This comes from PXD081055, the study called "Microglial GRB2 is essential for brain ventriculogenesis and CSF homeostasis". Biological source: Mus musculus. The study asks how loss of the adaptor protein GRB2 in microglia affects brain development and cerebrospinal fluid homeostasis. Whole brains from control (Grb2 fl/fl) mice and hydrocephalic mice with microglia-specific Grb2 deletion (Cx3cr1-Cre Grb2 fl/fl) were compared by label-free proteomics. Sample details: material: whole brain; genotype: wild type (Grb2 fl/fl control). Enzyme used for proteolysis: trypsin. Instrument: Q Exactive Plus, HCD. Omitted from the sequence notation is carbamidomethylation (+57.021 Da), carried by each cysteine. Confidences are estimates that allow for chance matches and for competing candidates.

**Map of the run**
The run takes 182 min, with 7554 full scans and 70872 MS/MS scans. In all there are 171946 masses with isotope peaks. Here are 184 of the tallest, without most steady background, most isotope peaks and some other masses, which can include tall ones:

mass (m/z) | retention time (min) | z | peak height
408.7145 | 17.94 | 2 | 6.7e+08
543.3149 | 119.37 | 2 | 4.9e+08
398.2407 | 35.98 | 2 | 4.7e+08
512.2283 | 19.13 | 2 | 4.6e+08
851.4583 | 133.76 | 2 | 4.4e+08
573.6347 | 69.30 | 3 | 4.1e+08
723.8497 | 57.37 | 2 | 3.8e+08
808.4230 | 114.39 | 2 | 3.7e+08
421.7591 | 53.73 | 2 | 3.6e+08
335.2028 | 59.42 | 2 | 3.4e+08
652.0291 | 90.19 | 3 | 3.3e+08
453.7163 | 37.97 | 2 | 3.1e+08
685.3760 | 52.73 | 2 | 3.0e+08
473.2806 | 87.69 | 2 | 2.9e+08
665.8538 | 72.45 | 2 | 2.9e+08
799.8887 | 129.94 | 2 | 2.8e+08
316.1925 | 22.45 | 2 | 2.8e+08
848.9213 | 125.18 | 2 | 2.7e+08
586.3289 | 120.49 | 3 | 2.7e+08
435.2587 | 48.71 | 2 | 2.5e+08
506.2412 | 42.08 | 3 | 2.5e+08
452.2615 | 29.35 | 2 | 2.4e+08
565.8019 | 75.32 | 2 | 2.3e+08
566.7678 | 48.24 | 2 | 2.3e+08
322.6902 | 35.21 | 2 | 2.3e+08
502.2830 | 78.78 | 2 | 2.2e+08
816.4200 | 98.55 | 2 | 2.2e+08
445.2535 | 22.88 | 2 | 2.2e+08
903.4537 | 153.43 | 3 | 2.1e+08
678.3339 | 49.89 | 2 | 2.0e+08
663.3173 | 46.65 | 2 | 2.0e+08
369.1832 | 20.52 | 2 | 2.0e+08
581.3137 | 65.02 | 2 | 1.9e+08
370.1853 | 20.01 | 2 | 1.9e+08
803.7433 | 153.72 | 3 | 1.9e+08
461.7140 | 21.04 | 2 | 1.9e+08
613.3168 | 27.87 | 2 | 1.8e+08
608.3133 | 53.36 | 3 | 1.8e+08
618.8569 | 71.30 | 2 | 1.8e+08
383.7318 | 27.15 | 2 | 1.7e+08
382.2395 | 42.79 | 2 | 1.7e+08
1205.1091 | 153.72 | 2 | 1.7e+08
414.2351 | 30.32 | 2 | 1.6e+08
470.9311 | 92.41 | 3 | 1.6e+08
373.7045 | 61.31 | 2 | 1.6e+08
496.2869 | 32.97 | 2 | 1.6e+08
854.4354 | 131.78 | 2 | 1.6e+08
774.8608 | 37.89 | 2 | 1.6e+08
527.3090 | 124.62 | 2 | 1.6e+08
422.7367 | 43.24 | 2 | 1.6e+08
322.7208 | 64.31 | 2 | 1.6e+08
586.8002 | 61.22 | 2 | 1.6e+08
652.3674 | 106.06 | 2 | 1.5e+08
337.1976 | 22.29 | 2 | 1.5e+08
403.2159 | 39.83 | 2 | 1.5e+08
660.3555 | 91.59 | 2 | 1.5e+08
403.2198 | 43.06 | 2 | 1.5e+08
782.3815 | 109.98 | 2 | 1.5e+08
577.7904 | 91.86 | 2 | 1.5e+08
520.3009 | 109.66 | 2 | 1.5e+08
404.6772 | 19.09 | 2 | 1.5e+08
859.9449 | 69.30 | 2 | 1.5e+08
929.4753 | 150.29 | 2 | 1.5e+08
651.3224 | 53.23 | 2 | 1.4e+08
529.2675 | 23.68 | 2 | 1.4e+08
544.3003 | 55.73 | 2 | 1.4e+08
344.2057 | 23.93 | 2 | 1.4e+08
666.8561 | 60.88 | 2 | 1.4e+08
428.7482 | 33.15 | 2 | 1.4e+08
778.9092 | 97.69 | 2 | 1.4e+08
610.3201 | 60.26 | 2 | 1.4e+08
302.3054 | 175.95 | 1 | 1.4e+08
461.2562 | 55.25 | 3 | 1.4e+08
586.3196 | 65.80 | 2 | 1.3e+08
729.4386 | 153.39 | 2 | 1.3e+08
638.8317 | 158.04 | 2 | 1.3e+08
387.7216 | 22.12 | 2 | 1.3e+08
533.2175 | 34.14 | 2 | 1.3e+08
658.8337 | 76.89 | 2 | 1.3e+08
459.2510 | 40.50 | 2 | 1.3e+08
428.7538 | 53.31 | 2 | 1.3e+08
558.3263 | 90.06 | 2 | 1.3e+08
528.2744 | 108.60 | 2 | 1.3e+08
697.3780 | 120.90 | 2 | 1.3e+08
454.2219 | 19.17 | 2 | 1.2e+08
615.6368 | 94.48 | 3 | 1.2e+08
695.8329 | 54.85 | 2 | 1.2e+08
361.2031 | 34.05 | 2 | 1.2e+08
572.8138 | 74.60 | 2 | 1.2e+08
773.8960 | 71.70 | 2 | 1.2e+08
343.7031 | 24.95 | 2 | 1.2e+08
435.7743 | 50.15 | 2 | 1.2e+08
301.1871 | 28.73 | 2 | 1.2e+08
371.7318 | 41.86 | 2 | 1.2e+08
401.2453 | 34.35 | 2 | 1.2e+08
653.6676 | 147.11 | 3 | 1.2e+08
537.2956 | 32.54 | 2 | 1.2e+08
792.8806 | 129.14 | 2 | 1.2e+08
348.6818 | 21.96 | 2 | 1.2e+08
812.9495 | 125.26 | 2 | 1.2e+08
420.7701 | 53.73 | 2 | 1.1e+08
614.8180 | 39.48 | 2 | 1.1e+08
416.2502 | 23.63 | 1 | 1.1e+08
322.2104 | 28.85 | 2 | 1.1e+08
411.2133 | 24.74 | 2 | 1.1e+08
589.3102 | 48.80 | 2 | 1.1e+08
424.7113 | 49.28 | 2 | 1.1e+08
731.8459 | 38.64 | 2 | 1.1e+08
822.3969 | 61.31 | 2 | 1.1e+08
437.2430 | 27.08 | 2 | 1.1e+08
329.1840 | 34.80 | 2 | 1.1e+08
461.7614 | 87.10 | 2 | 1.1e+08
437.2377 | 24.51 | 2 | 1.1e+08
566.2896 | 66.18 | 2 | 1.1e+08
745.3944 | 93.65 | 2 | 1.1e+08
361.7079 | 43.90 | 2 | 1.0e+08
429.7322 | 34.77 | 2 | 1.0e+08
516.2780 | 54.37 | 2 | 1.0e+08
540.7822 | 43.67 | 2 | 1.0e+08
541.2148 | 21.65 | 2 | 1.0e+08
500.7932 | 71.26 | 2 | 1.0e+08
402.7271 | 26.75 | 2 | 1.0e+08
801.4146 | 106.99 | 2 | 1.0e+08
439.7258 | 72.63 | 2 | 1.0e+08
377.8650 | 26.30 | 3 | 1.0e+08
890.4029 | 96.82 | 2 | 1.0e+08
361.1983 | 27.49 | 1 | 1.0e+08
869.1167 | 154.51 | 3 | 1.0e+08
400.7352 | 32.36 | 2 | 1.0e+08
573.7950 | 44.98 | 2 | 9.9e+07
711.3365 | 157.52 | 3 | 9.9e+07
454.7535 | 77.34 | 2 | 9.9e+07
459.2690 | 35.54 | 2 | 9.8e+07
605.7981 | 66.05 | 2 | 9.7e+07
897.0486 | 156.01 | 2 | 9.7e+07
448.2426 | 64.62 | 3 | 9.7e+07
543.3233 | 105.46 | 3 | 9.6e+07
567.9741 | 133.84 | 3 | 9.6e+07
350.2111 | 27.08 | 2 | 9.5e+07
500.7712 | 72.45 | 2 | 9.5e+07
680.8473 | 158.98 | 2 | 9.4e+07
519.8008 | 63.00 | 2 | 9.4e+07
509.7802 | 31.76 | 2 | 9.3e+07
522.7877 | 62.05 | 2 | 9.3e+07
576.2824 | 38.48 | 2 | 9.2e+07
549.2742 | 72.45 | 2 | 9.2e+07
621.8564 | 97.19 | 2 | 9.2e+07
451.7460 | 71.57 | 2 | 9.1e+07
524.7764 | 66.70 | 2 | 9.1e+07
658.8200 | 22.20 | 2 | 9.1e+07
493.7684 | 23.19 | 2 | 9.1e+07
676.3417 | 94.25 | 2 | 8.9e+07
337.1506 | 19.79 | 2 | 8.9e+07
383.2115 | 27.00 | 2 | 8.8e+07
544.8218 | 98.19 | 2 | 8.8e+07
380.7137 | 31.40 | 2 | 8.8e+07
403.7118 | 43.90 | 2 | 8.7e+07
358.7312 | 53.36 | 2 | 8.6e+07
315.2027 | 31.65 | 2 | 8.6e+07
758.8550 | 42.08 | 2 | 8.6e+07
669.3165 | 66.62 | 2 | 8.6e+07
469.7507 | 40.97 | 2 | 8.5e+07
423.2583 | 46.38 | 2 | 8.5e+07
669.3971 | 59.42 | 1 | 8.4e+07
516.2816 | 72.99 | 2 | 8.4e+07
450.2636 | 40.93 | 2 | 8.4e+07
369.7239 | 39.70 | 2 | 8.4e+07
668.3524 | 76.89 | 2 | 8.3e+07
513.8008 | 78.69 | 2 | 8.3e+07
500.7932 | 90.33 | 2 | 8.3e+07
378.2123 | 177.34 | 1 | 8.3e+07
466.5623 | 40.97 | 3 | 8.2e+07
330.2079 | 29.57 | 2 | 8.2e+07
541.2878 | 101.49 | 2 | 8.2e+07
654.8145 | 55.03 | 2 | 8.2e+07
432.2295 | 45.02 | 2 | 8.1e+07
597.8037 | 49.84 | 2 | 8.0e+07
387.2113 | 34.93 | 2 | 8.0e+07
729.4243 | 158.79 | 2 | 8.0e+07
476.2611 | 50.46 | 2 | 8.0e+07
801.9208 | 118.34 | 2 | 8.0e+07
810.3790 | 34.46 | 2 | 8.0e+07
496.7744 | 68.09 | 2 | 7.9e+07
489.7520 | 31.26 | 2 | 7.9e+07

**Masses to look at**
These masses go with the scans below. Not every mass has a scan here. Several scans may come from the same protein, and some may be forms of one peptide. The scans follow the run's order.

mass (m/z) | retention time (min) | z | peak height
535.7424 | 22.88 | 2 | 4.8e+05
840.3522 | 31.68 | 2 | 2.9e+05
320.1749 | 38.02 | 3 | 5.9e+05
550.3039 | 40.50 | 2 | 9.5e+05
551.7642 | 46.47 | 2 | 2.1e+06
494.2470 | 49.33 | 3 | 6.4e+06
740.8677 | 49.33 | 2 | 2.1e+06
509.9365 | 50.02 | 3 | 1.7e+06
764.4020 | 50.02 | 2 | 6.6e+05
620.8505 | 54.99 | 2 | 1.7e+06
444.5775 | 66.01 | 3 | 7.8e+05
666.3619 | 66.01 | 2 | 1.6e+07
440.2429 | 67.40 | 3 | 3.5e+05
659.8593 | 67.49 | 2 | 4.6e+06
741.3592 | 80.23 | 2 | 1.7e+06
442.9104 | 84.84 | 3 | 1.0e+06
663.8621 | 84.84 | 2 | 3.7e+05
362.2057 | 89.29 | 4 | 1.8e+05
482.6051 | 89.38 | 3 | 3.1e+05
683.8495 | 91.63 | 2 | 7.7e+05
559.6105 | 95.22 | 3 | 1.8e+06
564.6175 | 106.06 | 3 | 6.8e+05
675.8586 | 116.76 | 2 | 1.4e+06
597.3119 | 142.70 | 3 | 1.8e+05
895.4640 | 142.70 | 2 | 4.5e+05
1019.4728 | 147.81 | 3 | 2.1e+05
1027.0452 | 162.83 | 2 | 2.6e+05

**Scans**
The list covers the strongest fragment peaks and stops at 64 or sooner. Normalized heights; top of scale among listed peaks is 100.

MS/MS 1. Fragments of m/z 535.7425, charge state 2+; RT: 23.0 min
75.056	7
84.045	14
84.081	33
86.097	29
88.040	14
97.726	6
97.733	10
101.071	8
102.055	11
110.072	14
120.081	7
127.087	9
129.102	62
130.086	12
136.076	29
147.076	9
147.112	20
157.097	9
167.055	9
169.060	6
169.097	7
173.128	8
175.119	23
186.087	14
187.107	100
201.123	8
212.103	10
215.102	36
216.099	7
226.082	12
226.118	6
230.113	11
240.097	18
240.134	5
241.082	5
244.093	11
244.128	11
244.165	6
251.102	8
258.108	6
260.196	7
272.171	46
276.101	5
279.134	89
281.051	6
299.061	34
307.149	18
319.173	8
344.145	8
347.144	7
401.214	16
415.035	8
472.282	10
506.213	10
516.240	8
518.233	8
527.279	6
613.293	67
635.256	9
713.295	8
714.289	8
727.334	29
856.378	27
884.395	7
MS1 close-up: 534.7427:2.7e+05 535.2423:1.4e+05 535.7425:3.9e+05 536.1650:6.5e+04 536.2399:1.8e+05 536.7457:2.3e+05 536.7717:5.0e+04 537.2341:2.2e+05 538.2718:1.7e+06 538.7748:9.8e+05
Likeliest peptide: DVENPDEPR
How sure: confident, 99%
Alternatives: nothing close
Source protein: Rab3 GTPase-activating protein non-catalytic subunit (Rab3gap2, Q8BMG7)
Fragment ions: 175.119 -> y1, 272.171 -> y2, 401.214 -> y3, 516.240 -> y4, 613.293 -> y5, 307.149 -> y5++, 727.334 -> y6, 856.378 -> y7, 215.102 -> b2, 344.145 -> b3, 88.040 -> a1, 187.107 -> a2, 84.045 -> E-H2O immonium, 102.055 -> E immonium

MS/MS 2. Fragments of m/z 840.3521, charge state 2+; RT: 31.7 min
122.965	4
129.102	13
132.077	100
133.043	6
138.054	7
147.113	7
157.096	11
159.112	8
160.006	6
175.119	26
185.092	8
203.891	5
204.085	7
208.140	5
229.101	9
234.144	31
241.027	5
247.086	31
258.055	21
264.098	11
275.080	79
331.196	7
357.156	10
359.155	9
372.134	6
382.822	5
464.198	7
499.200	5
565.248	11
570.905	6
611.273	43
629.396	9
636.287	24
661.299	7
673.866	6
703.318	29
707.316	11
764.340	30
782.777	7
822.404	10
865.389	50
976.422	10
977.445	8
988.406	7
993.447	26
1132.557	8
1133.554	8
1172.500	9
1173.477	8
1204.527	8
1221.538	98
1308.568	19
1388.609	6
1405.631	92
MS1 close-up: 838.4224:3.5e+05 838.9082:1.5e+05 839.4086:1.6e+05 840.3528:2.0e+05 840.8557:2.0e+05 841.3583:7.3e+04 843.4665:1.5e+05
Likeliest peptide: NCPSPMQTGAATDDSK
How sure: confident, 99%
Alternatives: nothing close
Source protein: ELAV-like protein 4 (Elavl4, Q61701)
Fragment ions: 147.113 -> y1, 234.144 -> y2, 464.198 -> y4, 565.248 -> y5, 636.287 -> y6, 707.316 -> y7, 764.340 -> y8, 865.389 -> y9, 993.447 -> y10, 1221.538 -> y12, 611.273 -> y12++, 1308.568 -> y13, 1405.631 -> y14, 703.318 -> y14++, 275.080 -> b2, 372.134 -> b3, 129.102 -> y1-H2O, 976.422 -> y10-NH3, 1204.527 -> y12-NH3, 1388.609 -> y14-NH3, 258.055 -> b2-NH3, 247.086 -> a2, 157.096 -> PS-CO internal, 185.092 -> PS internal, 229.101 -> PM internal, 357.156 -> PMQ internal, 359.155 -> AATD internal, 133.043 -> C(cam) immonium

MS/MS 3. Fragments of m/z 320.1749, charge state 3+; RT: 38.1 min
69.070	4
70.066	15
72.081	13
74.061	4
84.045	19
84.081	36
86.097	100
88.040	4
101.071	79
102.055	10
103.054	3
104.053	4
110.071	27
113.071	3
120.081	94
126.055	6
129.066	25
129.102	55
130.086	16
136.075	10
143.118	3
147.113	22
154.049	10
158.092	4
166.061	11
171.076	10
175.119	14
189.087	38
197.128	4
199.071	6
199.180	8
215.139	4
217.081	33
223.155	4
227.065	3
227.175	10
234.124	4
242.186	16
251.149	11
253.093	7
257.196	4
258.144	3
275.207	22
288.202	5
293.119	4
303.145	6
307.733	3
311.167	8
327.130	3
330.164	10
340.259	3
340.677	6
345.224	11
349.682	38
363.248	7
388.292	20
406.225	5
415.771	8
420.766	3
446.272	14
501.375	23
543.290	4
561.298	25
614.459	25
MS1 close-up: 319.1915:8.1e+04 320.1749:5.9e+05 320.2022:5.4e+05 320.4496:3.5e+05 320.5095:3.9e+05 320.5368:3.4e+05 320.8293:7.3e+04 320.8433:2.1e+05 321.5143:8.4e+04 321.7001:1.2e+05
Likeliest peptide: FIHDTGLR
How sure: confident, 99%
Alternatives: nothing close
Source protein: Membrane-associated phosphatidylinositol transfer protein 2 (Pitpnm2, Q6ZPQ6)
Fragment ions: 175.119 -> y1, 288.202 -> y2, 345.224 -> y3, 446.272 -> y4, 561.298 -> y5, 349.682 -> y6++, 406.225 -> y7++, 158.092 -> y1-NH3, 543.290 -> y5-H2O, 340.677 -> y6-H2O++, 74.061 -> T immonium, 86.097 -> L/I immonium, 88.040 -> D immonium, 110.071 -> H immonium, 120.081 -> F immonium

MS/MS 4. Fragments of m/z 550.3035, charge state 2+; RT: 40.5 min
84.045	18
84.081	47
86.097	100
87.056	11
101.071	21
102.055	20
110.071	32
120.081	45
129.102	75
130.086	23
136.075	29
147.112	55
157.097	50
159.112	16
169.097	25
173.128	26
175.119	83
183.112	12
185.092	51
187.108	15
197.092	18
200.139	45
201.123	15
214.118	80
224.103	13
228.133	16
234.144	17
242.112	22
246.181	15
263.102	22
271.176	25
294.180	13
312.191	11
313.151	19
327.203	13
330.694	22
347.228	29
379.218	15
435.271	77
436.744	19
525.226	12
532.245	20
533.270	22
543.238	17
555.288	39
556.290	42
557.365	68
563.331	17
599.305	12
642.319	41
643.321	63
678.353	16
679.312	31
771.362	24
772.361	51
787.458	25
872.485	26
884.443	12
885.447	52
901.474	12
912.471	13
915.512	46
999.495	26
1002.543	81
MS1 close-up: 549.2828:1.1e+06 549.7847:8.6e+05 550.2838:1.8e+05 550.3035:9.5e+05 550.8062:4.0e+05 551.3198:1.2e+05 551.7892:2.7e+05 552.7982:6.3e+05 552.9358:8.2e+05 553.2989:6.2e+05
Likeliest peptide: PSGATEPITVK
How sure: confident, 99%
Alternatives: nothing close
Source protein: ELAV-like protein 4 (Elavl4, Q61701)
Fragment ions: 147.112 -> y1, 246.181 -> y2, 347.228 -> y3, 557.365 -> y5, 787.458 -> y7, 915.512 -> y9, 1002.543 -> y10, 185.092 -> b2, 242.112 -> b3, 313.151 -> b4, 543.238 -> b6, 129.102 -> y1-H2O, 130.086 -> y1-NH3, 224.103 -> b3-H2O, 525.226 -> b6-H2O, 157.097 -> a2, 214.118 -> a3, 294.180 -> PIT-H2O internal, 312.191 -> PIT internal, 84.045 -> E-H2O immonium, 84.081 -> K-NH3 immonium, 86.097 -> L/I immonium, 102.055 -> E immonium

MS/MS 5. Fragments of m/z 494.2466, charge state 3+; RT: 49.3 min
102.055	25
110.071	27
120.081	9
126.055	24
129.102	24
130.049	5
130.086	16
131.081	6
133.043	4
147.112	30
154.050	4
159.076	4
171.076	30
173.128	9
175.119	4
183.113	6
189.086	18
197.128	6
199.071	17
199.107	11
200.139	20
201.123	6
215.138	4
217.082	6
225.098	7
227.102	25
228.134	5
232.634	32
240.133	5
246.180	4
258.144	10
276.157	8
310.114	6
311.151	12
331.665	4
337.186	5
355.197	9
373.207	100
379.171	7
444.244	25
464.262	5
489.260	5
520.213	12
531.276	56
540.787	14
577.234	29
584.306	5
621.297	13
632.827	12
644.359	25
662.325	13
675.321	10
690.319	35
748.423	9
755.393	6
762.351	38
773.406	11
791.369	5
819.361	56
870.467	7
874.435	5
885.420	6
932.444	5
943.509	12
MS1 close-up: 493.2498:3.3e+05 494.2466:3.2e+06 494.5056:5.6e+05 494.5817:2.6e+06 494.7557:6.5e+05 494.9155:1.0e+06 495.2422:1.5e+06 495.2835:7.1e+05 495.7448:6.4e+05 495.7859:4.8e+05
Likeliest peptide: ESPSHGLELSAPEK
How sure: confident, 99%
Alternatives: nothing close
Source protein: Long-chain-fatty-acid--CoA ligase ACSBG1 (Acsbg1, Q99PU5)
Fragment ions: 147.112 -> y1, 276.157 -> y2, 373.207 -> y3, 444.244 -> y4, 531.276 -> y5, 644.359 -> y6, 773.406 -> y7, 943.509 -> y9, 540.787 -> y10++, 584.306 -> y11++, 632.827 -> y12++, 217.082 -> b2, 129.102 -> y1-H2O, 130.086 -> y1-NH3, 258.144 -> y2-H2O, 355.197 -> y3-H2O, 755.393 -> y7-H2O, 199.071 -> b2-H2O, 520.213 -> b5-H2O, 577.234 -> b6-H2O, 690.319 -> b7-H2O, 819.361 -> b8-H2O, 932.444 -> b9-H2O, 102.055 -> a1, 189.086 -> a2, 131.081 -> SA-CO internal, 159.076 -> SA internal, 173.128 -> LS-CO internal, 183.113 -> LS-H2O internal, 199.107 -> PE-CO internal, 201.123 -> LS internal, 225.098 -> SH internal, 227.102 -> PE internal, 379.171 -> PSHG internal, 621.297 -> PSHGLE internal, 110.071 -> H immonium

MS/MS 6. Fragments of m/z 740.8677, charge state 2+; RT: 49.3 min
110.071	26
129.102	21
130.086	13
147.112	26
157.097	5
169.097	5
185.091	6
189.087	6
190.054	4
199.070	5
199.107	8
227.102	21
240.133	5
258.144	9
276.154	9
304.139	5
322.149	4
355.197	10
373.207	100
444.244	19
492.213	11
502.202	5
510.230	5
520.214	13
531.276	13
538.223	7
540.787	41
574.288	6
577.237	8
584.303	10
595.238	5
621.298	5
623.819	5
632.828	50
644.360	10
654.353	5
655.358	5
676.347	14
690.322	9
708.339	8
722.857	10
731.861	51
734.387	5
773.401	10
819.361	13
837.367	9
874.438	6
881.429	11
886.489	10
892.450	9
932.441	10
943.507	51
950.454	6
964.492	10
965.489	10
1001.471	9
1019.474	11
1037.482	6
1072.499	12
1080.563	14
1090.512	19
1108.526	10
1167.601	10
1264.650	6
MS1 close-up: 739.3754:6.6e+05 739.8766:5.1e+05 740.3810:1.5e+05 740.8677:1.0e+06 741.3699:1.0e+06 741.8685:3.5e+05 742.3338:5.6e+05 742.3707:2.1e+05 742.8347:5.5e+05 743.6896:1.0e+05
Same neutral mass as scan 5, at another charge and at about the same time. Shared peaks include that scan's y4, y5, y6, y7, y9, y10++, y11++ and y12++.
Likeliest peptide: ESPSHGLELSAPEK
How sure: confident, 99%
Alternatives: nothing close
Source protein: Long-chain-fatty-acid--CoA ligase ACSBG1 (Acsbg1, Q99PU5)
Fragment ions: 147.112 -> y1, 276.154 -> y2, 373.207 -> y3, 444.244 -> y4, 531.276 -> y5, 644.360 -> y6, 773.401 -> y7, 886.489 -> y8, 943.507 -> y9, 1080.563 -> y10, 540.787 -> y10++, 1167.601 -> y11, 584.303 -> y11++, 1264.650 -> y12, 632.828 -> y12++, 676.347 -> y13++, 538.223 -> b5, 837.367 -> b8, 950.454 -> b9, 1037.482 -> b10, 1108.526 -> b11, 129.102 -> y1-H2O, 130.086 -> y1-NH3, 258.144 -> y2-H2O, 355.197 -> y3-H2O, 623.819 -> y12-H2O++, 199.070 -> b2-H2O, 520.214 -> b5-H2O, 577.237 -> b6-H2O, 690.322 -> b7-H2O, 819.361 -> b8-H2O, 932.441 -> b9-H2O, 1019.474 -> b10-H2O, 1090.512 -> b11-H2O, 189.087 -> a2, 510.230 -> a5, 731.861 -> prec-H2O++, 157.097 -> SP-CO internal, 169.097 -> AP internal, 185.091 -> SP internal, 199.107 -> PE-CO internal, 227.102 -> PE internal, 304.139 -> PSH-H2O internal, 322.149 -> PSH internal, 621.298 -> PSHGLE internal, 110.071 -> H immonium

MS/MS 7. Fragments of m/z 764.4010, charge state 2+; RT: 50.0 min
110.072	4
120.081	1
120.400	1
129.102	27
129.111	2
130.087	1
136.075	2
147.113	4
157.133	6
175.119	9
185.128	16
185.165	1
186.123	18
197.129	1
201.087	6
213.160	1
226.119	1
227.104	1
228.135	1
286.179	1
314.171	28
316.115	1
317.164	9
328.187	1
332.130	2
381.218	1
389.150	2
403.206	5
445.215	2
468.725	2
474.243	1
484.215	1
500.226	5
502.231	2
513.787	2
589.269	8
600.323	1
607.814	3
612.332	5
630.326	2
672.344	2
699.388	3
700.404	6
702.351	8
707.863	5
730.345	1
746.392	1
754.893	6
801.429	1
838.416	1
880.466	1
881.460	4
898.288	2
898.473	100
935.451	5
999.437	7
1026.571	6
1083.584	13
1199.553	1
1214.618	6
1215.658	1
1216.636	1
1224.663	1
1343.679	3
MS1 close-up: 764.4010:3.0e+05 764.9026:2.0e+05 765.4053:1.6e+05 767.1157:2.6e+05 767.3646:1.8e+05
Likeliest peptide: IAEMGKPVLGENNR
How sure: confident, 99%
Alternatives: nothing close
Source protein: Sodium/calcium exchanger 2 (Slc8a2, Q8K596)
Fragment ions: 175.119 -> y1, 403.206 -> y3, 589.269 -> y5, 702.351 -> y6, 801.429 -> y7, 898.473 -> y8, 1026.571 -> y9, 513.787 -> y9++, 1083.584 -> y10, 1214.618 -> y11, 607.814 -> y11++, 1343.679 -> y12, 672.344 -> y12++, 707.863 -> y13++, 185.128 -> b2, 314.171 -> b3, 445.215 -> b4, 502.231 -> b5, 630.326 -> b6, 880.466 -> y8-H2O, 881.460 -> y8-NH3, 484.215 -> b5-H2O, 157.133 -> a2, 286.179 -> a3, 185.165 -> VL-CO internal, 186.123 -> GK internal, 197.129 -> PV internal, 201.087 -> AE internal, 213.160 -> VL internal, 317.164 -> MGK internal, 332.130 -> AEM internal, 389.150 -> AEMG internal

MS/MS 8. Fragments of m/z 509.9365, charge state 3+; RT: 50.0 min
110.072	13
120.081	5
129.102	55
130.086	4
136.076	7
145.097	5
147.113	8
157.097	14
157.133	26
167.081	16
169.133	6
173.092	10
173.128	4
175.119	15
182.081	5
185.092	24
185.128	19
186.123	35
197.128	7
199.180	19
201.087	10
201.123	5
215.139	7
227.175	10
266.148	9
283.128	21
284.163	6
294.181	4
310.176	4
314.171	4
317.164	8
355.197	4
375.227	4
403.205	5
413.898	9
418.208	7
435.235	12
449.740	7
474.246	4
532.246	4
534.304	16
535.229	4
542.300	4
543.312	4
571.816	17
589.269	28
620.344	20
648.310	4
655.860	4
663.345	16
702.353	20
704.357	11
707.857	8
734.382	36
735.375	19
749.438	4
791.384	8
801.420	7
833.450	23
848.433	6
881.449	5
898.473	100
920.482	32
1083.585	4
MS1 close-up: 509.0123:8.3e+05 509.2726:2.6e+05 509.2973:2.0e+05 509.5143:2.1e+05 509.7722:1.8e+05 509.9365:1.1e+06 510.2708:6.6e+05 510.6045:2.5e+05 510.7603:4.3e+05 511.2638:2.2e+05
Same neutral mass as scan 7, at another charge and at about the same time. The peaks in common include scan 7's y1, y3, y5, y6, y7, y8, y10 and y13++.
Likeliest peptide: IAEMGKPVLGENNR
How sure: confident, 99%
Alternatives: nothing close
Source protein: Sodium/calcium exchanger 2 (Slc8a2, Q8K596)
Fragment ions: 175.119 -> y1, 403.205 -> y3, 532.246 -> y4, 589.269 -> y5, 702.353 -> y6, 801.420 -> y7, 898.473 -> y8, 449.740 -> y8++, 1083.585 -> y10, 542.300 -> y10++, 707.857 -> y13++, 185.128 -> b2, 314.171 -> b3, 881.449 -> y8-NH3, 157.133 -> a2, 317.164 -> MGK internal

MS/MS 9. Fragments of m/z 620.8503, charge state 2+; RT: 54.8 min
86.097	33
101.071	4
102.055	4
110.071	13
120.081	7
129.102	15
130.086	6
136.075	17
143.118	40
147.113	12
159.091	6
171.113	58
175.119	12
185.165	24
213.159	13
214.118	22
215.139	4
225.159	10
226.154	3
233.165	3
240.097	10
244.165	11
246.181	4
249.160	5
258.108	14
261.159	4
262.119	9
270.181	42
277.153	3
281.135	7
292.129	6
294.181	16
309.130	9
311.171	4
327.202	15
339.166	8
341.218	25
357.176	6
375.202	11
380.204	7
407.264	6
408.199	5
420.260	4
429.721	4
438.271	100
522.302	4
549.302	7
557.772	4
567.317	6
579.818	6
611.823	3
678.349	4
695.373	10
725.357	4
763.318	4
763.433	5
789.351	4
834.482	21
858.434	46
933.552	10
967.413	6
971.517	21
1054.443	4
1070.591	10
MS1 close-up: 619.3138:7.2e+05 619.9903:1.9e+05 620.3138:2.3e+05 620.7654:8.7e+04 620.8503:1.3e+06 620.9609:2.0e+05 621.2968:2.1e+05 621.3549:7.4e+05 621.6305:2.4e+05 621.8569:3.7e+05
Likeliest peptide: AVVIYQEPPPK
How sure: confident, 99%
Alternatives: nothing close
Source protein: Long-chain-fatty-acid--CoA ligase ACSBG1 (Acsbg1, Q99PU5)
Fragment ions: 147.113 -> y1, 244.165 -> y2, 341.218 -> y3, 438.271 -> y4, 567.317 -> y5, 695.373 -> y6, 858.434 -> y7, 429.721 -> y7++, 971.517 -> y8, 1070.591 -> y9, 171.113 -> b2, 270.181 -> b3, 129.102 -> y1-H2O, 130.086 -> y1-NH3, 226.154 -> y2-H2O, 420.260 -> y4-H2O, 549.302 -> y5-H2O, 678.349 -> y6-NH3, 143.118 -> a2, 185.165 -> VI-CO internal, 213.159 -> VI internal, 240.097 -> QE-H2O internal, 249.160 -> IY-CO internal, 258.108 -> QE internal, 277.153 -> IY internal, 292.129 -> YQ internal, 86.097 -> L/I immonium, 101.071 -> Q immonium, 102.055 -> E immonium, 136.075 -> Y immonium

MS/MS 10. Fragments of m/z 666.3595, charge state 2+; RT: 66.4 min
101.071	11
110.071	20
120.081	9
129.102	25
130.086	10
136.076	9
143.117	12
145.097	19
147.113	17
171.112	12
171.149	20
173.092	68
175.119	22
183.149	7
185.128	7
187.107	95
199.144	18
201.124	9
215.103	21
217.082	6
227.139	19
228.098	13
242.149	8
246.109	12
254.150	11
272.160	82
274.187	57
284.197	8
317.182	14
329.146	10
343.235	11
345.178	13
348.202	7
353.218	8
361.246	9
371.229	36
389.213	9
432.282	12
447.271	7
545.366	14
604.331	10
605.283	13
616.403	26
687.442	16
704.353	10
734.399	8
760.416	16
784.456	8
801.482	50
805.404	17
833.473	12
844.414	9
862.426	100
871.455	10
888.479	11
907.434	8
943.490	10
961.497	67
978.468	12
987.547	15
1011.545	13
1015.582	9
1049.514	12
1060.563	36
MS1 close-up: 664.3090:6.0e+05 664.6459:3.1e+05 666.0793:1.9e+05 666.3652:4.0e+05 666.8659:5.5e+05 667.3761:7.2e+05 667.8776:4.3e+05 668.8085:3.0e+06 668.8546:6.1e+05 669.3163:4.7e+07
Likeliest peptide: TAVVVGTVTDDVR
How sure: confident, 99%
Alternatives: nothing close
Source protein: Large ribosomal subunit protein eL18 (Rpl18, P35980)
Fragment ions: 175.119 -> y1, 274.187 -> y2, 389.213 -> y3, 605.283 -> y5, 704.353 -> y6, 805.404 -> y7, 862.426 -> y8, 961.497 -> y9, 1060.563 -> y10, 173.092 -> b2, 272.160 -> b3, 371.229 -> b4, 844.414 -> y8-H2O, 943.490 -> y9-H2O, 254.150 -> b3-H2O, 353.218 -> b4-H2O, 145.097 -> a2, 343.235 -> a4, 143.117 -> AV-CO internal, 171.112 -> AV internal, 171.149 -> VV-CO internal, 187.107 -> DV-CO internal, 199.144 -> VV internal, 201.124 -> TV internal, 215.103 -> DV internal, 217.082 -> TD internal

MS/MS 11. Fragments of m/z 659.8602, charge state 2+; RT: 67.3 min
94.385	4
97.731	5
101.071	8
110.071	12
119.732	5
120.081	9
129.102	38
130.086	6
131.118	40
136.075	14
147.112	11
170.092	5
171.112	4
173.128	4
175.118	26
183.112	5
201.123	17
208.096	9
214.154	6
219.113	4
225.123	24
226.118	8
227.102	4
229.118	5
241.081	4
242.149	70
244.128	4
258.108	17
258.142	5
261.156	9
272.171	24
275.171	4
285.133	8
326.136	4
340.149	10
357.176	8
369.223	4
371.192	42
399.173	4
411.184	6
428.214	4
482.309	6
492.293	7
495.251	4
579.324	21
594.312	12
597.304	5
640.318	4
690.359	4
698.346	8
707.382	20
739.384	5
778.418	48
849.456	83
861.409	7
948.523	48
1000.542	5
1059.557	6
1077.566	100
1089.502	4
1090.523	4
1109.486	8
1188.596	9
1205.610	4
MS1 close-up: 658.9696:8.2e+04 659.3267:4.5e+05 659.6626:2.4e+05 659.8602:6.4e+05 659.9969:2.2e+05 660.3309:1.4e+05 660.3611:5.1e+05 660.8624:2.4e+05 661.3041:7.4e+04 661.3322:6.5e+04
Likeliest peptide: IQEVAAQSGFIR
How sure: confident, 99%
Alternatives: nothing close
Source protein: Long-chain-fatty-acid--CoA ligase ACSBG1 (Acsbg1, Q99PU5)
Fragment ions: 175.118 -> y1, 492.293 -> y4, 579.324 -> y5, 707.382 -> y6, 778.418 -> y7, 849.456 -> y8, 948.523 -> y9, 1077.566 -> y10, 242.149 -> b2, 371.192 -> b3, 690.359 -> y6-NH3, 1059.557 -> y10-H2O, 1188.596 -> y11-NH3, 594.312 -> y11-H2O++, 225.123 -> b2-NH3, 214.154 -> a2, 171.112 -> VA internal, 201.123 -> EV-CO internal, 229.118 -> EV internal, 258.108 -> QE internal, 357.176 -> QEV internal, 428.214 -> QEVA internal, 101.071 -> Q immonium, 120.081 -> F immonium

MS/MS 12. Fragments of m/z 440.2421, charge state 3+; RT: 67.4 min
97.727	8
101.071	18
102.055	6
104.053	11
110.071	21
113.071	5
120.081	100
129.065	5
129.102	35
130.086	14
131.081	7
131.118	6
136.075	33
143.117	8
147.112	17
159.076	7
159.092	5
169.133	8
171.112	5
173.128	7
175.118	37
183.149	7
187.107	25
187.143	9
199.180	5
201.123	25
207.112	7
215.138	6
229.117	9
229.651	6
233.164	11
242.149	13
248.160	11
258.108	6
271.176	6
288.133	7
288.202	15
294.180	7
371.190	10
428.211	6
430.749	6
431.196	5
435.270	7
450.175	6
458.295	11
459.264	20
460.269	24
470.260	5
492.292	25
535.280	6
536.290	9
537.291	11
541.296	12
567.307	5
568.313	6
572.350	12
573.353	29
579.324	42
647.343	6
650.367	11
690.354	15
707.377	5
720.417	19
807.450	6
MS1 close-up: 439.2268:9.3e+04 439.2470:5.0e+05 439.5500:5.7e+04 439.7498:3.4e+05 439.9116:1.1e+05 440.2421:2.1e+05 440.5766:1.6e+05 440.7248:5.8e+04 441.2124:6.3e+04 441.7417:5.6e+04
Same neutral mass as scan 11, in a different charge state and at about the same time. Shared peaks include scan 11's b2, b3, y1, y4, y5 and y6.
Likeliest peptide: IQEVAAQSGFIR
How sure: confident, 99%
Alternatives: nothing close
Source protein: Long-chain-fatty-acid--CoA ligase ACSBG1 (Acsbg1, Q99PU5)
Fragment ions: 175.118 -> y1, 288.202 -> y2, 435.270 -> y3, 492.292 -> y4, 579.324 -> y5, 707.377 -> y6, 242.149 -> b2, 371.190 -> b3, 470.260 -> b4, 541.296 -> b5, 271.176 -> y2-NH3, 690.354 -> y6-NH3, 428.211 -> QEVA internal, 101.071 -> Q immonium, 102.055 -> E immonium, 120.081 -> F immonium

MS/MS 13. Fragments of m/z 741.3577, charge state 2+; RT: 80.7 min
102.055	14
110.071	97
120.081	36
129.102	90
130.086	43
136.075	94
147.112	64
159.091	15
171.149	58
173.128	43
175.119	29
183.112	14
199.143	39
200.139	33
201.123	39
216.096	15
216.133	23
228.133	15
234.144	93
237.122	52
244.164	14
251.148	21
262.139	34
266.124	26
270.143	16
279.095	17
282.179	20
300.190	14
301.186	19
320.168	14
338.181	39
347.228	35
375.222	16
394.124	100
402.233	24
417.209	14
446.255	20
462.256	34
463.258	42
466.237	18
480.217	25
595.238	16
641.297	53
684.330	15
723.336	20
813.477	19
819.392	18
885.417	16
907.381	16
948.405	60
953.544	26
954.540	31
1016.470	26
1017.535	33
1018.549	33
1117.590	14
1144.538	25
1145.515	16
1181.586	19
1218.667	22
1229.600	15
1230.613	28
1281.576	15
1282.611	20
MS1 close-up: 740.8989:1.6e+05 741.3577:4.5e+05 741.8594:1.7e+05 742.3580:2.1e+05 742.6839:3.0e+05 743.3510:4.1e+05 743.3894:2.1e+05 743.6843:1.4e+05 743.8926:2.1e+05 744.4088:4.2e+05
Likeliest peptide: TVHQMFYEALDK
How sure: confident, 99%
Alternatives: nothing close
Source protein: Long-chain-fatty-acid--CoA ligase ACSBG1 (Acsbg1, Q99PU5)
Fragment ions: 147.112 -> y1, 262.139 -> y2, 375.222 -> y3, 446.255 -> y4, 1016.470 -> y8, 1144.538 -> y9, 1281.576 -> y10, 641.297 -> y10++, 201.123 -> b2, 338.181 -> b3, 466.237 -> b4, 129.102 -> y1-H2O, 130.086 -> y1-NH3, 183.112 -> b2-H2O, 320.168 -> b3-H2O, 173.128 -> a2, 102.055 -> E immonium, 110.071 -> H immonium, 120.081 -> F immonium, 136.075 -> Y immonium

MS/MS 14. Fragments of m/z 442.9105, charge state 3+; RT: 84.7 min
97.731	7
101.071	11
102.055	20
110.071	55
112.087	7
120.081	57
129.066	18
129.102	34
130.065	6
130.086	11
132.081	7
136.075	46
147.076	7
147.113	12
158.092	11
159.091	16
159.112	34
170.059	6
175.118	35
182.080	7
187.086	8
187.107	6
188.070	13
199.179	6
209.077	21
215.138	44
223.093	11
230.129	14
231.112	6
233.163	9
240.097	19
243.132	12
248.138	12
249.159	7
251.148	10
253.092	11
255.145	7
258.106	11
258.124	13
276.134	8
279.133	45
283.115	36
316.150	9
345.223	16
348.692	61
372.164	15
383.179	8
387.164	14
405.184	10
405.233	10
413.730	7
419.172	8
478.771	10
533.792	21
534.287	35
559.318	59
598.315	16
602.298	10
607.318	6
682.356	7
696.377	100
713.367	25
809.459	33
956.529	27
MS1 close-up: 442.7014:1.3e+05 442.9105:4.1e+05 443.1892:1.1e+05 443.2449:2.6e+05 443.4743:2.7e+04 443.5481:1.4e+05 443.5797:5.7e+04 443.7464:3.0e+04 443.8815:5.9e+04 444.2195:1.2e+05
Likeliest peptide: IEQFIHDVGLR
How sure: confident, 99%
Alternatives: nothing close
Source protein: Membrane-associated phosphatidylinositol transfer protein 1 (Pitpnm1, O35954)
Fragment ions: 175.118 -> y1, 345.223 -> y3, 559.318 -> y5, 696.377 -> y6, 348.692 -> y6++, 809.459 -> y7, 405.233 -> y7++, 956.529 -> y8, 478.771 -> y8++, 607.318 -> y10++, 243.132 -> b2, 158.092 -> y1-NH3, 533.792 -> y9-H2O++, 534.287 -> y9-NH3++, 598.315 -> y10-H2O++, 215.138 -> a2, 240.097 -> EQ-H2O internal, 248.138 -> QF-CO internal, 251.148 -> IH internal, 253.092 -> HD internal, 258.106 -> EQ internal, 276.134 -> QF internal, 101.071 -> Q immonium, 102.055 -> E immonium, 110.071 -> H immonium, 112.087 -> R-NH3 immonium, 120.081 -> F immonium

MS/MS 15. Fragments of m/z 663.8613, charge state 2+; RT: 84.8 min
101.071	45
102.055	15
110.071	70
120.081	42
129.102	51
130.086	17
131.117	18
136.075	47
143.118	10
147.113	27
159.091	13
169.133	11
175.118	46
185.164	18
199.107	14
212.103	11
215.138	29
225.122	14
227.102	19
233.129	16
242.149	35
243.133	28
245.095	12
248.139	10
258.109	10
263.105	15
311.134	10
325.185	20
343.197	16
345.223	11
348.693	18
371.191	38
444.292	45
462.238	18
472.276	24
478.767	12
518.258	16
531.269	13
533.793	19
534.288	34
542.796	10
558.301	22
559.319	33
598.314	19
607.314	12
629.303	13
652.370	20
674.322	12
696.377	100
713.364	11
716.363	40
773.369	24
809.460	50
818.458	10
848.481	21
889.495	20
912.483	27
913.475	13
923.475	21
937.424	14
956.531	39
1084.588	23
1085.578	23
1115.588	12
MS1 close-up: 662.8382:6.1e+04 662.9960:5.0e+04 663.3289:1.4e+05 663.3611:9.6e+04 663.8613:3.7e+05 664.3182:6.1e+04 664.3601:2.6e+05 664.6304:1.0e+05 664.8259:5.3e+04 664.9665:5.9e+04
The same neutral mass as scan 14, at another charge and at about the same time. The peaks in common include scan 14's y3, y5, y6, y6++, y7, y8, y8++ and y10++.
Likeliest peptide: IEQFIHDVGLR
How sure: confident, 99%
Alternatives: nothing close
Source protein: Membrane-associated phosphatidylinositol transfer protein 1 (Pitpnm1, O35954)
Fragment ions: 175.118 -> y1, 345.223 -> y3, 444.292 -> y4, 559.319 -> y5, 696.377 -> y6, 348.693 -> y6++, 809.460 -> y7, 956.531 -> y8, 478.767 -> y8++, 1084.588 -> y9, 542.796 -> y9++, 607.314 -> y10++, 243.133 -> b2, 371.191 -> b3, 518.258 -> b4, 533.793 -> y9-H2O++, 534.288 -> y9-NH3++, 598.314 -> y10-H2O++, 225.122 -> b2-H2O, 215.138 -> a2, 343.197 -> a3, 258.109 -> EQ internal, 101.071 -> Q immonium, 102.055 -> E immonium, 110.071 -> H immonium, 120.081 -> F immonium

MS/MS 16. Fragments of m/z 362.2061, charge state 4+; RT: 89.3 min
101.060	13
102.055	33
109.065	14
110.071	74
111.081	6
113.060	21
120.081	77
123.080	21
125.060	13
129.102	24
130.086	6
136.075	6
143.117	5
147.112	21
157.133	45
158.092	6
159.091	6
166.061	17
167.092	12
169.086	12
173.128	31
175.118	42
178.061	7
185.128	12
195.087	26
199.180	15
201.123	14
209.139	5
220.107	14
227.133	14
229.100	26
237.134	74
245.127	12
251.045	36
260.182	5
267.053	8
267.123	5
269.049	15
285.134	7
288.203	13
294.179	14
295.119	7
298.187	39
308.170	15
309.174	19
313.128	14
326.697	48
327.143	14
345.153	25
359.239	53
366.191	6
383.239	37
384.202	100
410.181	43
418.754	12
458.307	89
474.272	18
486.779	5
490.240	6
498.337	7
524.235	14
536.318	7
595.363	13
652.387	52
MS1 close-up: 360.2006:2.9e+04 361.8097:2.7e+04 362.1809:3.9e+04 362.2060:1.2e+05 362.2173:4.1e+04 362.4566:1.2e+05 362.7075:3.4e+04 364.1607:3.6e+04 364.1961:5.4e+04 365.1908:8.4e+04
Likeliest peptide: VHFPEALGHVALR
How sure: confident, 99%
Alternatives: nothing close
Source protein: Membrane-associated phosphatidylinositol transfer protein 1 (Pitpnm1, O35954)
Fragment ions: 175.118 -> y1, 288.203 -> y2, 359.239 -> y3, 458.307 -> y4, 595.363 -> y5, 298.187 -> y5++, 652.387 -> y6, 326.697 -> y6++, 383.239 -> y7++, 418.754 -> y8++, 237.134 -> b2, 384.202 -> b3, 158.092 -> y1-NH3, 474.272 -> y9-H2O++, 366.191 -> b3-H2O, 209.139 -> a2, 157.133 -> AL-CO internal, 167.092 -> GH-CO internal, 185.128 -> AL internal, 195.087 -> GH internal, 245.127 -> FP internal, 285.134 -> HF internal, 308.170 -> LGH internal, 102.055 -> E immonium, 110.071 -> H immonium, 120.081 -> F immonium

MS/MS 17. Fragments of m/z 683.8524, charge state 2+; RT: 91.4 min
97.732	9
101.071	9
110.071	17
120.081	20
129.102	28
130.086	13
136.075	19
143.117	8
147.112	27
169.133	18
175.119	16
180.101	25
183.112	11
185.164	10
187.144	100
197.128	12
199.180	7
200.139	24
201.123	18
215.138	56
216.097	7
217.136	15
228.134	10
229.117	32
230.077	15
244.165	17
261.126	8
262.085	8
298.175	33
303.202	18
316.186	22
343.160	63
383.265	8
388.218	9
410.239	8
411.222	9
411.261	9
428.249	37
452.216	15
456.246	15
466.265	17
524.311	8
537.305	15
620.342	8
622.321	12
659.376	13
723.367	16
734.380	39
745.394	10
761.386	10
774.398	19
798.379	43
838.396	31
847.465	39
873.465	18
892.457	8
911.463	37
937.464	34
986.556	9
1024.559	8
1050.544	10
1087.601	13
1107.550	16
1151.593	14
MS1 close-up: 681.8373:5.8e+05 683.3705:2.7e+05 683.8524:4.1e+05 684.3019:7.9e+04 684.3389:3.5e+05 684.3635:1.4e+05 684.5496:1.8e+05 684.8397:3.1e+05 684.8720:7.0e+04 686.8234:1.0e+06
Likeliest peptide: LDNLLNM(ox)AYGVK
How sure: confident, 99%
Alternatives: nothing close
Source protein: ELAV-like protein 4 (Elavl4, Q61701) (or a close relative)
Fragment ions: 147.112 -> y1, 303.202 -> y3, 466.265 -> y4, 537.305 -> y5, 798.379 -> y7, 911.463 -> y8, 229.117 -> b2, 343.160 -> b3, 456.246 -> b4, 129.102 -> y1-H2O, 130.086 -> y1-NH3, 620.342 -> y6-CH4SO, 734.380 -> y7-CH4SO, 847.465 -> y8-CH4SO, 201.123 -> a2, 428.249 -> a4, 136.075 -> Y immonium
Probably co-isolated: TLTIVDTGIGM(ox)TK/2 at m/z 683.37, with 215.138 -> b2, 316.186 -> b3, 452.216 -> y4, 622.321 -> y6, 723.367 -> y7, 838.396 -> y8, 937.464 -> y9, 1050.544 -> y10, 1151.593 -> y11

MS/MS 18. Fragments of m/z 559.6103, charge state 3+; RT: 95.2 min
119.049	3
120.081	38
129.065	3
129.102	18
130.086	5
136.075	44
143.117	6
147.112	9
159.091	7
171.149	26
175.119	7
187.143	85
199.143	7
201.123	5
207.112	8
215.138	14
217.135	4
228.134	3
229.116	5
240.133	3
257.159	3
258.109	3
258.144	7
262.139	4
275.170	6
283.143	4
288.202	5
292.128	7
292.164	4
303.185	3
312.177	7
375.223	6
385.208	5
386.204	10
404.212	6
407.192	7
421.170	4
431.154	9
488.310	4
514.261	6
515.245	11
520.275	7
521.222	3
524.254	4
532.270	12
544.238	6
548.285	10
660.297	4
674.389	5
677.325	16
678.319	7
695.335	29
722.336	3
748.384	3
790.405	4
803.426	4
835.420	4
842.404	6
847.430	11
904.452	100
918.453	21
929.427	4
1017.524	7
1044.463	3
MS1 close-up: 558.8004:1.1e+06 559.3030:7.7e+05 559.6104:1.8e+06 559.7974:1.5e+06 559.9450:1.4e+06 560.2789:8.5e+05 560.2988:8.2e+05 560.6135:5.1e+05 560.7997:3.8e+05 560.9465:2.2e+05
Likeliest peptide: YKDIIDSFYQEQK
How sure: confident, 99%
Alternatives: nothing close
Source protein: Long-chain-fatty-acid--CoA ligase ACSBG1 (Acsbg1, Q99PU5)
Fragment ions: 147.112 -> y1, 275.170 -> y2, 404.212 -> y3, 532.270 -> y4, 695.335 -> y5, 842.404 -> y6, 929.427 -> y7, 1044.463 -> y8, 292.164 -> b2, 407.192 -> b3, 520.275 -> b4, 748.384 -> b6, 835.420 -> b7, 129.102 -> y1-H2O, 130.086 -> y1-NH3, 257.159 -> y2-H2O, 258.144 -> y2-NH3, 386.204 -> y3-H2O, 514.261 -> y4-H2O, 515.245 -> y4-NH3, 677.325 -> y5-H2O, 421.170 -> YQE internal, 120.081 -> F immonium, 136.075 -> Y immonium

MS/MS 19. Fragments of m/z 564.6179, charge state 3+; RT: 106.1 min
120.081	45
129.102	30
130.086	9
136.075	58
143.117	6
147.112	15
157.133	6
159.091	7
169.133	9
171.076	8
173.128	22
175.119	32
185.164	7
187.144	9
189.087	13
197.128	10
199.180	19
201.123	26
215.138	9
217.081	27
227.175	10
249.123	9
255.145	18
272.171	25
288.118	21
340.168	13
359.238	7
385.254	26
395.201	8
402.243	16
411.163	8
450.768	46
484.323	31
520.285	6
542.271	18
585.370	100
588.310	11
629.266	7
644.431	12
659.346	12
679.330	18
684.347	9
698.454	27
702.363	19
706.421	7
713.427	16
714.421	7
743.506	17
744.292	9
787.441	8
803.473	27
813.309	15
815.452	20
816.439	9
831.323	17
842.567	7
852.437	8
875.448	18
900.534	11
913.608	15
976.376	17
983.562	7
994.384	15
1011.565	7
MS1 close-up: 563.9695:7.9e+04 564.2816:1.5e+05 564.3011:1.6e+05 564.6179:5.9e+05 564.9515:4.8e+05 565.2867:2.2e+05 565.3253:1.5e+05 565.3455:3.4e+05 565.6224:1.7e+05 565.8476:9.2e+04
Likeliest peptide: GDHTFADSYITVLPR
How sure: confident, 99%
Alternatives: nothing close
Source protein: Membrane-associated phosphatidylinositol transfer protein 2 (Pitpnm2, Q6ZPQ6)
Fragment ions: 175.119 -> y1, 272.171 -> y2, 385.254 -> y3, 484.323 -> y4, 585.370 -> y5, 698.454 -> y6, 411.163 -> b4, 629.266 -> b6, 744.292 -> b7, 831.323 -> b8, 994.384 -> b9, 255.145 -> y2-NH3, 813.309 -> b8-H2O, 976.376 -> b9-H2O, 173.128 -> TV-CO internal, 187.144 -> IT-CO internal, 197.128 -> IT-H2O internal, 201.123 -> TV internal, 215.138 -> IT internal, 249.123 -> TF internal, 120.081 -> F immonium, 136.075 -> Y immonium
Probably co-isolated: SEAVVAVLLTK/2 at m/z 565.35, with 147.112 -> y1, 217.081 -> b2, 288.118 -> b3, 644.431 -> y6, 743.506 -> y7, 842.567 -> y8, 913.608 -> y9

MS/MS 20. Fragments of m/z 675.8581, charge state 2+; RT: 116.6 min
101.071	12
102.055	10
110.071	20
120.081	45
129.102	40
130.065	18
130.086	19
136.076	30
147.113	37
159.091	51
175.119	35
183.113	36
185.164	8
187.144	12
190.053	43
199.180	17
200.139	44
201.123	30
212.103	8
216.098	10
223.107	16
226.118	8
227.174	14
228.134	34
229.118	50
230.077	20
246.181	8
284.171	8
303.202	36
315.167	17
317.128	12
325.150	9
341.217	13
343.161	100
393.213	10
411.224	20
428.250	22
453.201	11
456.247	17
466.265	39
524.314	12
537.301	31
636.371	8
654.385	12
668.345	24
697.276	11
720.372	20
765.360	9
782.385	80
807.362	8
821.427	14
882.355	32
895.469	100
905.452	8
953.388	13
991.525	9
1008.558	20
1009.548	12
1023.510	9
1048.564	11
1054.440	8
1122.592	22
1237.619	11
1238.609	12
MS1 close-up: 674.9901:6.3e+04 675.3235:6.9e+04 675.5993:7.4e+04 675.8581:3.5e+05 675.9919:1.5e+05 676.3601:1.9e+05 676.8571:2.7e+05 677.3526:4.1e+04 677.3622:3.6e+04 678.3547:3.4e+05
Against scan 17, the neutral mass is about 15.99 Da lighter. Recurring here: that scan's b2, b3, b4, y1, y3, y4 and y5. Moved by the same mass: scan 17's y7 to 782.385, y8 to 895.469.
Likeliest peptide: LDNLLNMAYGVK
How sure: confident, 99%
Alternatives: nothing close
Source protein: ELAV-like protein 4 (Elavl4, Q61701) (or a close relative)
Fragment ions: 147.113 -> y1, 246.181 -> y2, 303.202 -> y3, 466.265 -> y4, 537.301 -> y5, 668.345 -> y6, 782.385 -> y7, 895.469 -> y8, 1008.558 -> y9, 1122.592 -> y10, 1237.619 -> y11, 229.118 -> b2, 343.161 -> b3, 456.247 -> b4, 129.102 -> y1-H2O, 130.086 -> y1-NH3, 765.360 -> y7-NH3, 991.525 -> y9-NH3, 325.150 -> b3-H2O, 201.123 -> a2, 315.167 -> a3, 428.250 -> a4, 199.180 -> LL-CO internal, 200.139 -> NL-CO internal, 227.174 -> LL internal, 228.134 -> NL internal, 230.077 -> DN internal, 317.128 -> NMA internal, 341.217 -> NLL internal, 136.076 -> Y immonium

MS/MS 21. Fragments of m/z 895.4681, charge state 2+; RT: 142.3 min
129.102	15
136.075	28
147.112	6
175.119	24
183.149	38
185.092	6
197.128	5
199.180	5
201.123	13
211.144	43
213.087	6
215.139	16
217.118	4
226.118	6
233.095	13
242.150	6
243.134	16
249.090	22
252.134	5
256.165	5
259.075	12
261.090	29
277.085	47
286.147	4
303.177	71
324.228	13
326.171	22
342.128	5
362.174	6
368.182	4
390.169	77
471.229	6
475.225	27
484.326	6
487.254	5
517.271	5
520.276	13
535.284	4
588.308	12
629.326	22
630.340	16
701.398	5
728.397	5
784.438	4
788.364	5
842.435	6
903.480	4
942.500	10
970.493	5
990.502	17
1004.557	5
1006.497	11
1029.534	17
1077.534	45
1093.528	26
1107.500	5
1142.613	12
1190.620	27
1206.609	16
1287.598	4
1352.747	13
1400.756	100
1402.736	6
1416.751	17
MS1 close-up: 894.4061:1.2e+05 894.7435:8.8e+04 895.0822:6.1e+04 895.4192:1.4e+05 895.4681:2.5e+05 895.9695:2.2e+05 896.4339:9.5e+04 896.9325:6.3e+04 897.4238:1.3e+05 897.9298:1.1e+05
Likeliest peptide: M(ox)ELPIISSAMLIGDQR
How sure: fairly confident, 90%
Alternatives: nothing close
Source protein: Long-chain-fatty-acid--CoA ligase ACSBG1 (Acsbg1, Q99PU5)
Fragment ions: 175.119 -> y1, 303.177 -> y2, 475.225 -> y4, 588.308 -> y5, 701.398 -> y6, 903.480 -> y8, 990.502 -> y9, 1077.534 -> y10, 1190.620 -> y11, 1400.756 -> y13, 277.085 -> b2, 390.169 -> b3, 213.087 -> b2-CH4SO, 259.075 -> b2-H2O, 326.171 -> b3-CH4SO, 249.090 -> a2, 362.174 -> a3, 183.149 -> LP-CO internal, 201.123 -> IS internal, 211.144 -> LP internal, 215.139 -> EL-CO internal, 243.134 -> EL internal, 324.228 -> LPI internal

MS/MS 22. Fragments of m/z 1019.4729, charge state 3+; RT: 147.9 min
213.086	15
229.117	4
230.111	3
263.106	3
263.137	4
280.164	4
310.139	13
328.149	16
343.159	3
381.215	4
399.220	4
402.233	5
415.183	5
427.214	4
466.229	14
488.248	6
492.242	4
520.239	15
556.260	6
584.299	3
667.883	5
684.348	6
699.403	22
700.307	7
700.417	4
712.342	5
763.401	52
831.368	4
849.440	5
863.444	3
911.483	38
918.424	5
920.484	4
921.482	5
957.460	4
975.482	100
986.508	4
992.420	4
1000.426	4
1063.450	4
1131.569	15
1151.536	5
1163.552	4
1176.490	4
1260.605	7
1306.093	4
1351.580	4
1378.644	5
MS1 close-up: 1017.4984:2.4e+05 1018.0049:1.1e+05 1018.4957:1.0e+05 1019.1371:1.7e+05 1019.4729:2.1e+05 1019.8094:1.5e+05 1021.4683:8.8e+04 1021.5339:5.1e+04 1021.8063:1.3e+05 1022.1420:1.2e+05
Likeliest peptide: WNSNDFIDAFASPTEVEGVPDPTVM(ox)ATK with an M+2 precursor
How sure: fairly confident, 90%
Alternatives: nothing close
Source protein: Membrane-associated phosphatidylinositol transfer protein 1 (Pitpnm1, O35954)
Fragment ions: 466.229 -> y4, 763.401 -> y7, 975.482 -> y9, 488.248 -> y9++, 1131.569 -> y11, 1260.605 -> y12, 992.420 -> b8, 1063.450 -> b9, 402.233 -> y4-CH4SO, 699.403 -> y7-CH4SO, 911.483 -> y9-CH4SO, 957.460 -> y9-H2O, 1351.580 -> b12-NH3, 213.086 -> PD internal, 229.117 -> ID internal, 310.139 -> PDP internal, 328.149 -> PTE internal, 415.183 -> SPTE internal, 556.260 -> PTEVE internal

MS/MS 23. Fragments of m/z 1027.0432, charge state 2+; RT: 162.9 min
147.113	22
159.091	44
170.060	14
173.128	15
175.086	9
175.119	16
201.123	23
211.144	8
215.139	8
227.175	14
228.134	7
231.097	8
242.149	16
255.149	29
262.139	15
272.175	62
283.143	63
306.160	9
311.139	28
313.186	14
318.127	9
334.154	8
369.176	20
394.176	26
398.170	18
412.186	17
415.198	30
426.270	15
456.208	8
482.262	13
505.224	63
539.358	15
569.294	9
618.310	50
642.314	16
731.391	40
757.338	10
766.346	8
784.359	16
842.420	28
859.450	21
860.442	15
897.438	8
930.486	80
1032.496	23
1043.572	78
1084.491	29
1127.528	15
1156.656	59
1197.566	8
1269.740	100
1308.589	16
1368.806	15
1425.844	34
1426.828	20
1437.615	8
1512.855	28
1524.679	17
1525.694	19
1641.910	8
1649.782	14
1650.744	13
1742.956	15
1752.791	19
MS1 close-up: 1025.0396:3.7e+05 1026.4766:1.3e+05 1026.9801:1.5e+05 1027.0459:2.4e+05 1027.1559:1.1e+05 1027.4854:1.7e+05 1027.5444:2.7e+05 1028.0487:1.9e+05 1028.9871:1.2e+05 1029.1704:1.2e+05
Likeliest peptide: FYTESGVLLLAQLLNEDK
How sure: confident, 99%
Alternatives: nothing close
Source protein: a variant or close relative of Rab3 GTPase-activating protein non-catalytic subunit (Rab3gap2, Q8BMG7)
Fragment ions: 147.113 -> y1, 262.139 -> y2, 505.224 -> y4, 618.310 -> y5, 731.391 -> y6, 859.450 -> y7, 930.486 -> y8, 1043.572 -> y9, 1156.656 -> y10, 1269.740 -> y11, 1368.806 -> y12, 1425.844 -> y13, 1512.855 -> y14, 1641.910 -> y15, 1742.956 -> y16, 311.139 -> b2, 412.186 -> b3, 784.359 -> b7, 897.438 -> b8, 842.420 -> y7-NH3, 394.176 -> b3-H2O, 766.346 -> b7-H2O, 283.143 -> a2, 227.175 -> LL internal, 228.134 -> LN internal, 231.097 -> TE internal, 242.149 -> QL internal, 313.186 -> LAQ internal, 318.127 -> TES internal, 426.270 -> LLAQ internal

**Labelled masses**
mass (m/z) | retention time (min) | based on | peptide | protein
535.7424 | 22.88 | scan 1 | DVENPDEPR | Rab3gap2
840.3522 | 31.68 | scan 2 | NCPSPMQTGAATDDSK | Elavl4
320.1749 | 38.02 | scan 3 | FIHDTGLR | Pitpnm2
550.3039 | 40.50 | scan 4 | PSGATEPITVK | Elavl4
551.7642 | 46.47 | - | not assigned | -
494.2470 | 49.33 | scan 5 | ESPSHGLELSAPEK | Acsbg1
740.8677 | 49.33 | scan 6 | ESPSHGLELSAPEK | Acsbg1
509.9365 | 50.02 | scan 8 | IAEMGKPVLGENNR | Slc8a2
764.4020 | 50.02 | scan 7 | IAEMGKPVLGENNR | Slc8a2
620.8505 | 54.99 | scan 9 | AVVIYQEPPPK | Acsbg1
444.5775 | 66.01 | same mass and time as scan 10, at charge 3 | TAVVVGTVTDDVR | Rpl18
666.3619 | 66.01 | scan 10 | TAVVVGTVTDDVR | Rpl18
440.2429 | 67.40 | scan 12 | IQEVAAQSGFIR | Acsbg1
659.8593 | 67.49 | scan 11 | IQEVAAQSGFIR | Acsbg1
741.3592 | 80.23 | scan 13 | TVHQMFYEALDK | Acsbg1
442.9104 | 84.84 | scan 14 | IEQFIHDVGLR | Pitpnm1
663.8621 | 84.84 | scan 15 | IEQFIHDVGLR | Pitpnm1
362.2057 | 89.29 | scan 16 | VHFPEALGHVALR | Pitpnm1
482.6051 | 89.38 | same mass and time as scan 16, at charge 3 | VHFPEALGHVALR | Pitpnm1
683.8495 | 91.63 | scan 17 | LDNLLNM(ox)AYGVK | Elavl4 (or a close relative)
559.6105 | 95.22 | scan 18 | YKDIIDSFYQEQK | Acsbg1
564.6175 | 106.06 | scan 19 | GDHTFADSYITVLPR | Pitpnm2
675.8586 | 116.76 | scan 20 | LDNLLNMAYGVK | Elavl4 (or a close relative)
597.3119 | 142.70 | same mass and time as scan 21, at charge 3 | M(ox)ELPIISSAMLIGDQR | Acsbg1
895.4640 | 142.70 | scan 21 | M(ox)ELPIISSAMLIGDQR | Acsbg1
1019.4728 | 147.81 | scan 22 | WNSNDFIDAFASPTEVEGVPDPTVM(ox)ATK with an M+2 precursor | Pitpnm1
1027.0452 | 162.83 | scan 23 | FYTESGVLLLAQLLNEDK | a variant or close relative of Rab3gap2

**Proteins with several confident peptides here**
- Scans 1 and 23: 2 peptides of Rab3 GTPase-activating protein non-catalytic subunit (Rab3gap2, Q8BMG7) or of its close relatives.
- Scans 2, 4, 17 and 20: 3 peptides of ELAV-like protein 4 (Elavl4, Q61701). These scans cover residues 35-50, 203-213 and 251-262 of its 385 residues. 1 of the peptides could also come from a close relative.
- Scans 3 and 19: 2 peptides of Membrane-associated phosphatidylinositol transfer protein 2 (Pitpnm2, Q6ZPQ6). These scans cover residues 210-217 and 1075-1089 of its 1335 residues.
- Scans 5, 6, 9, 11, 12, 13, 18 and 21: 6 peptides of Long-chain-fatty-acid--CoA ligase ACSBG1 (Acsbg1, Q99PU5). These scans cover residues 52-65, 101-112, 228-238, 383-394, 586-601 and 708-720 of its 721 residues.
- Scans 14, 15, 16 and 22: 3 peptides of Membrane-associated phosphatidylinositol transfer protein 1 (Pitpnm1, O35954). These scans cover residues 206-216, 371-398 and 466-478 of its 1243 residues.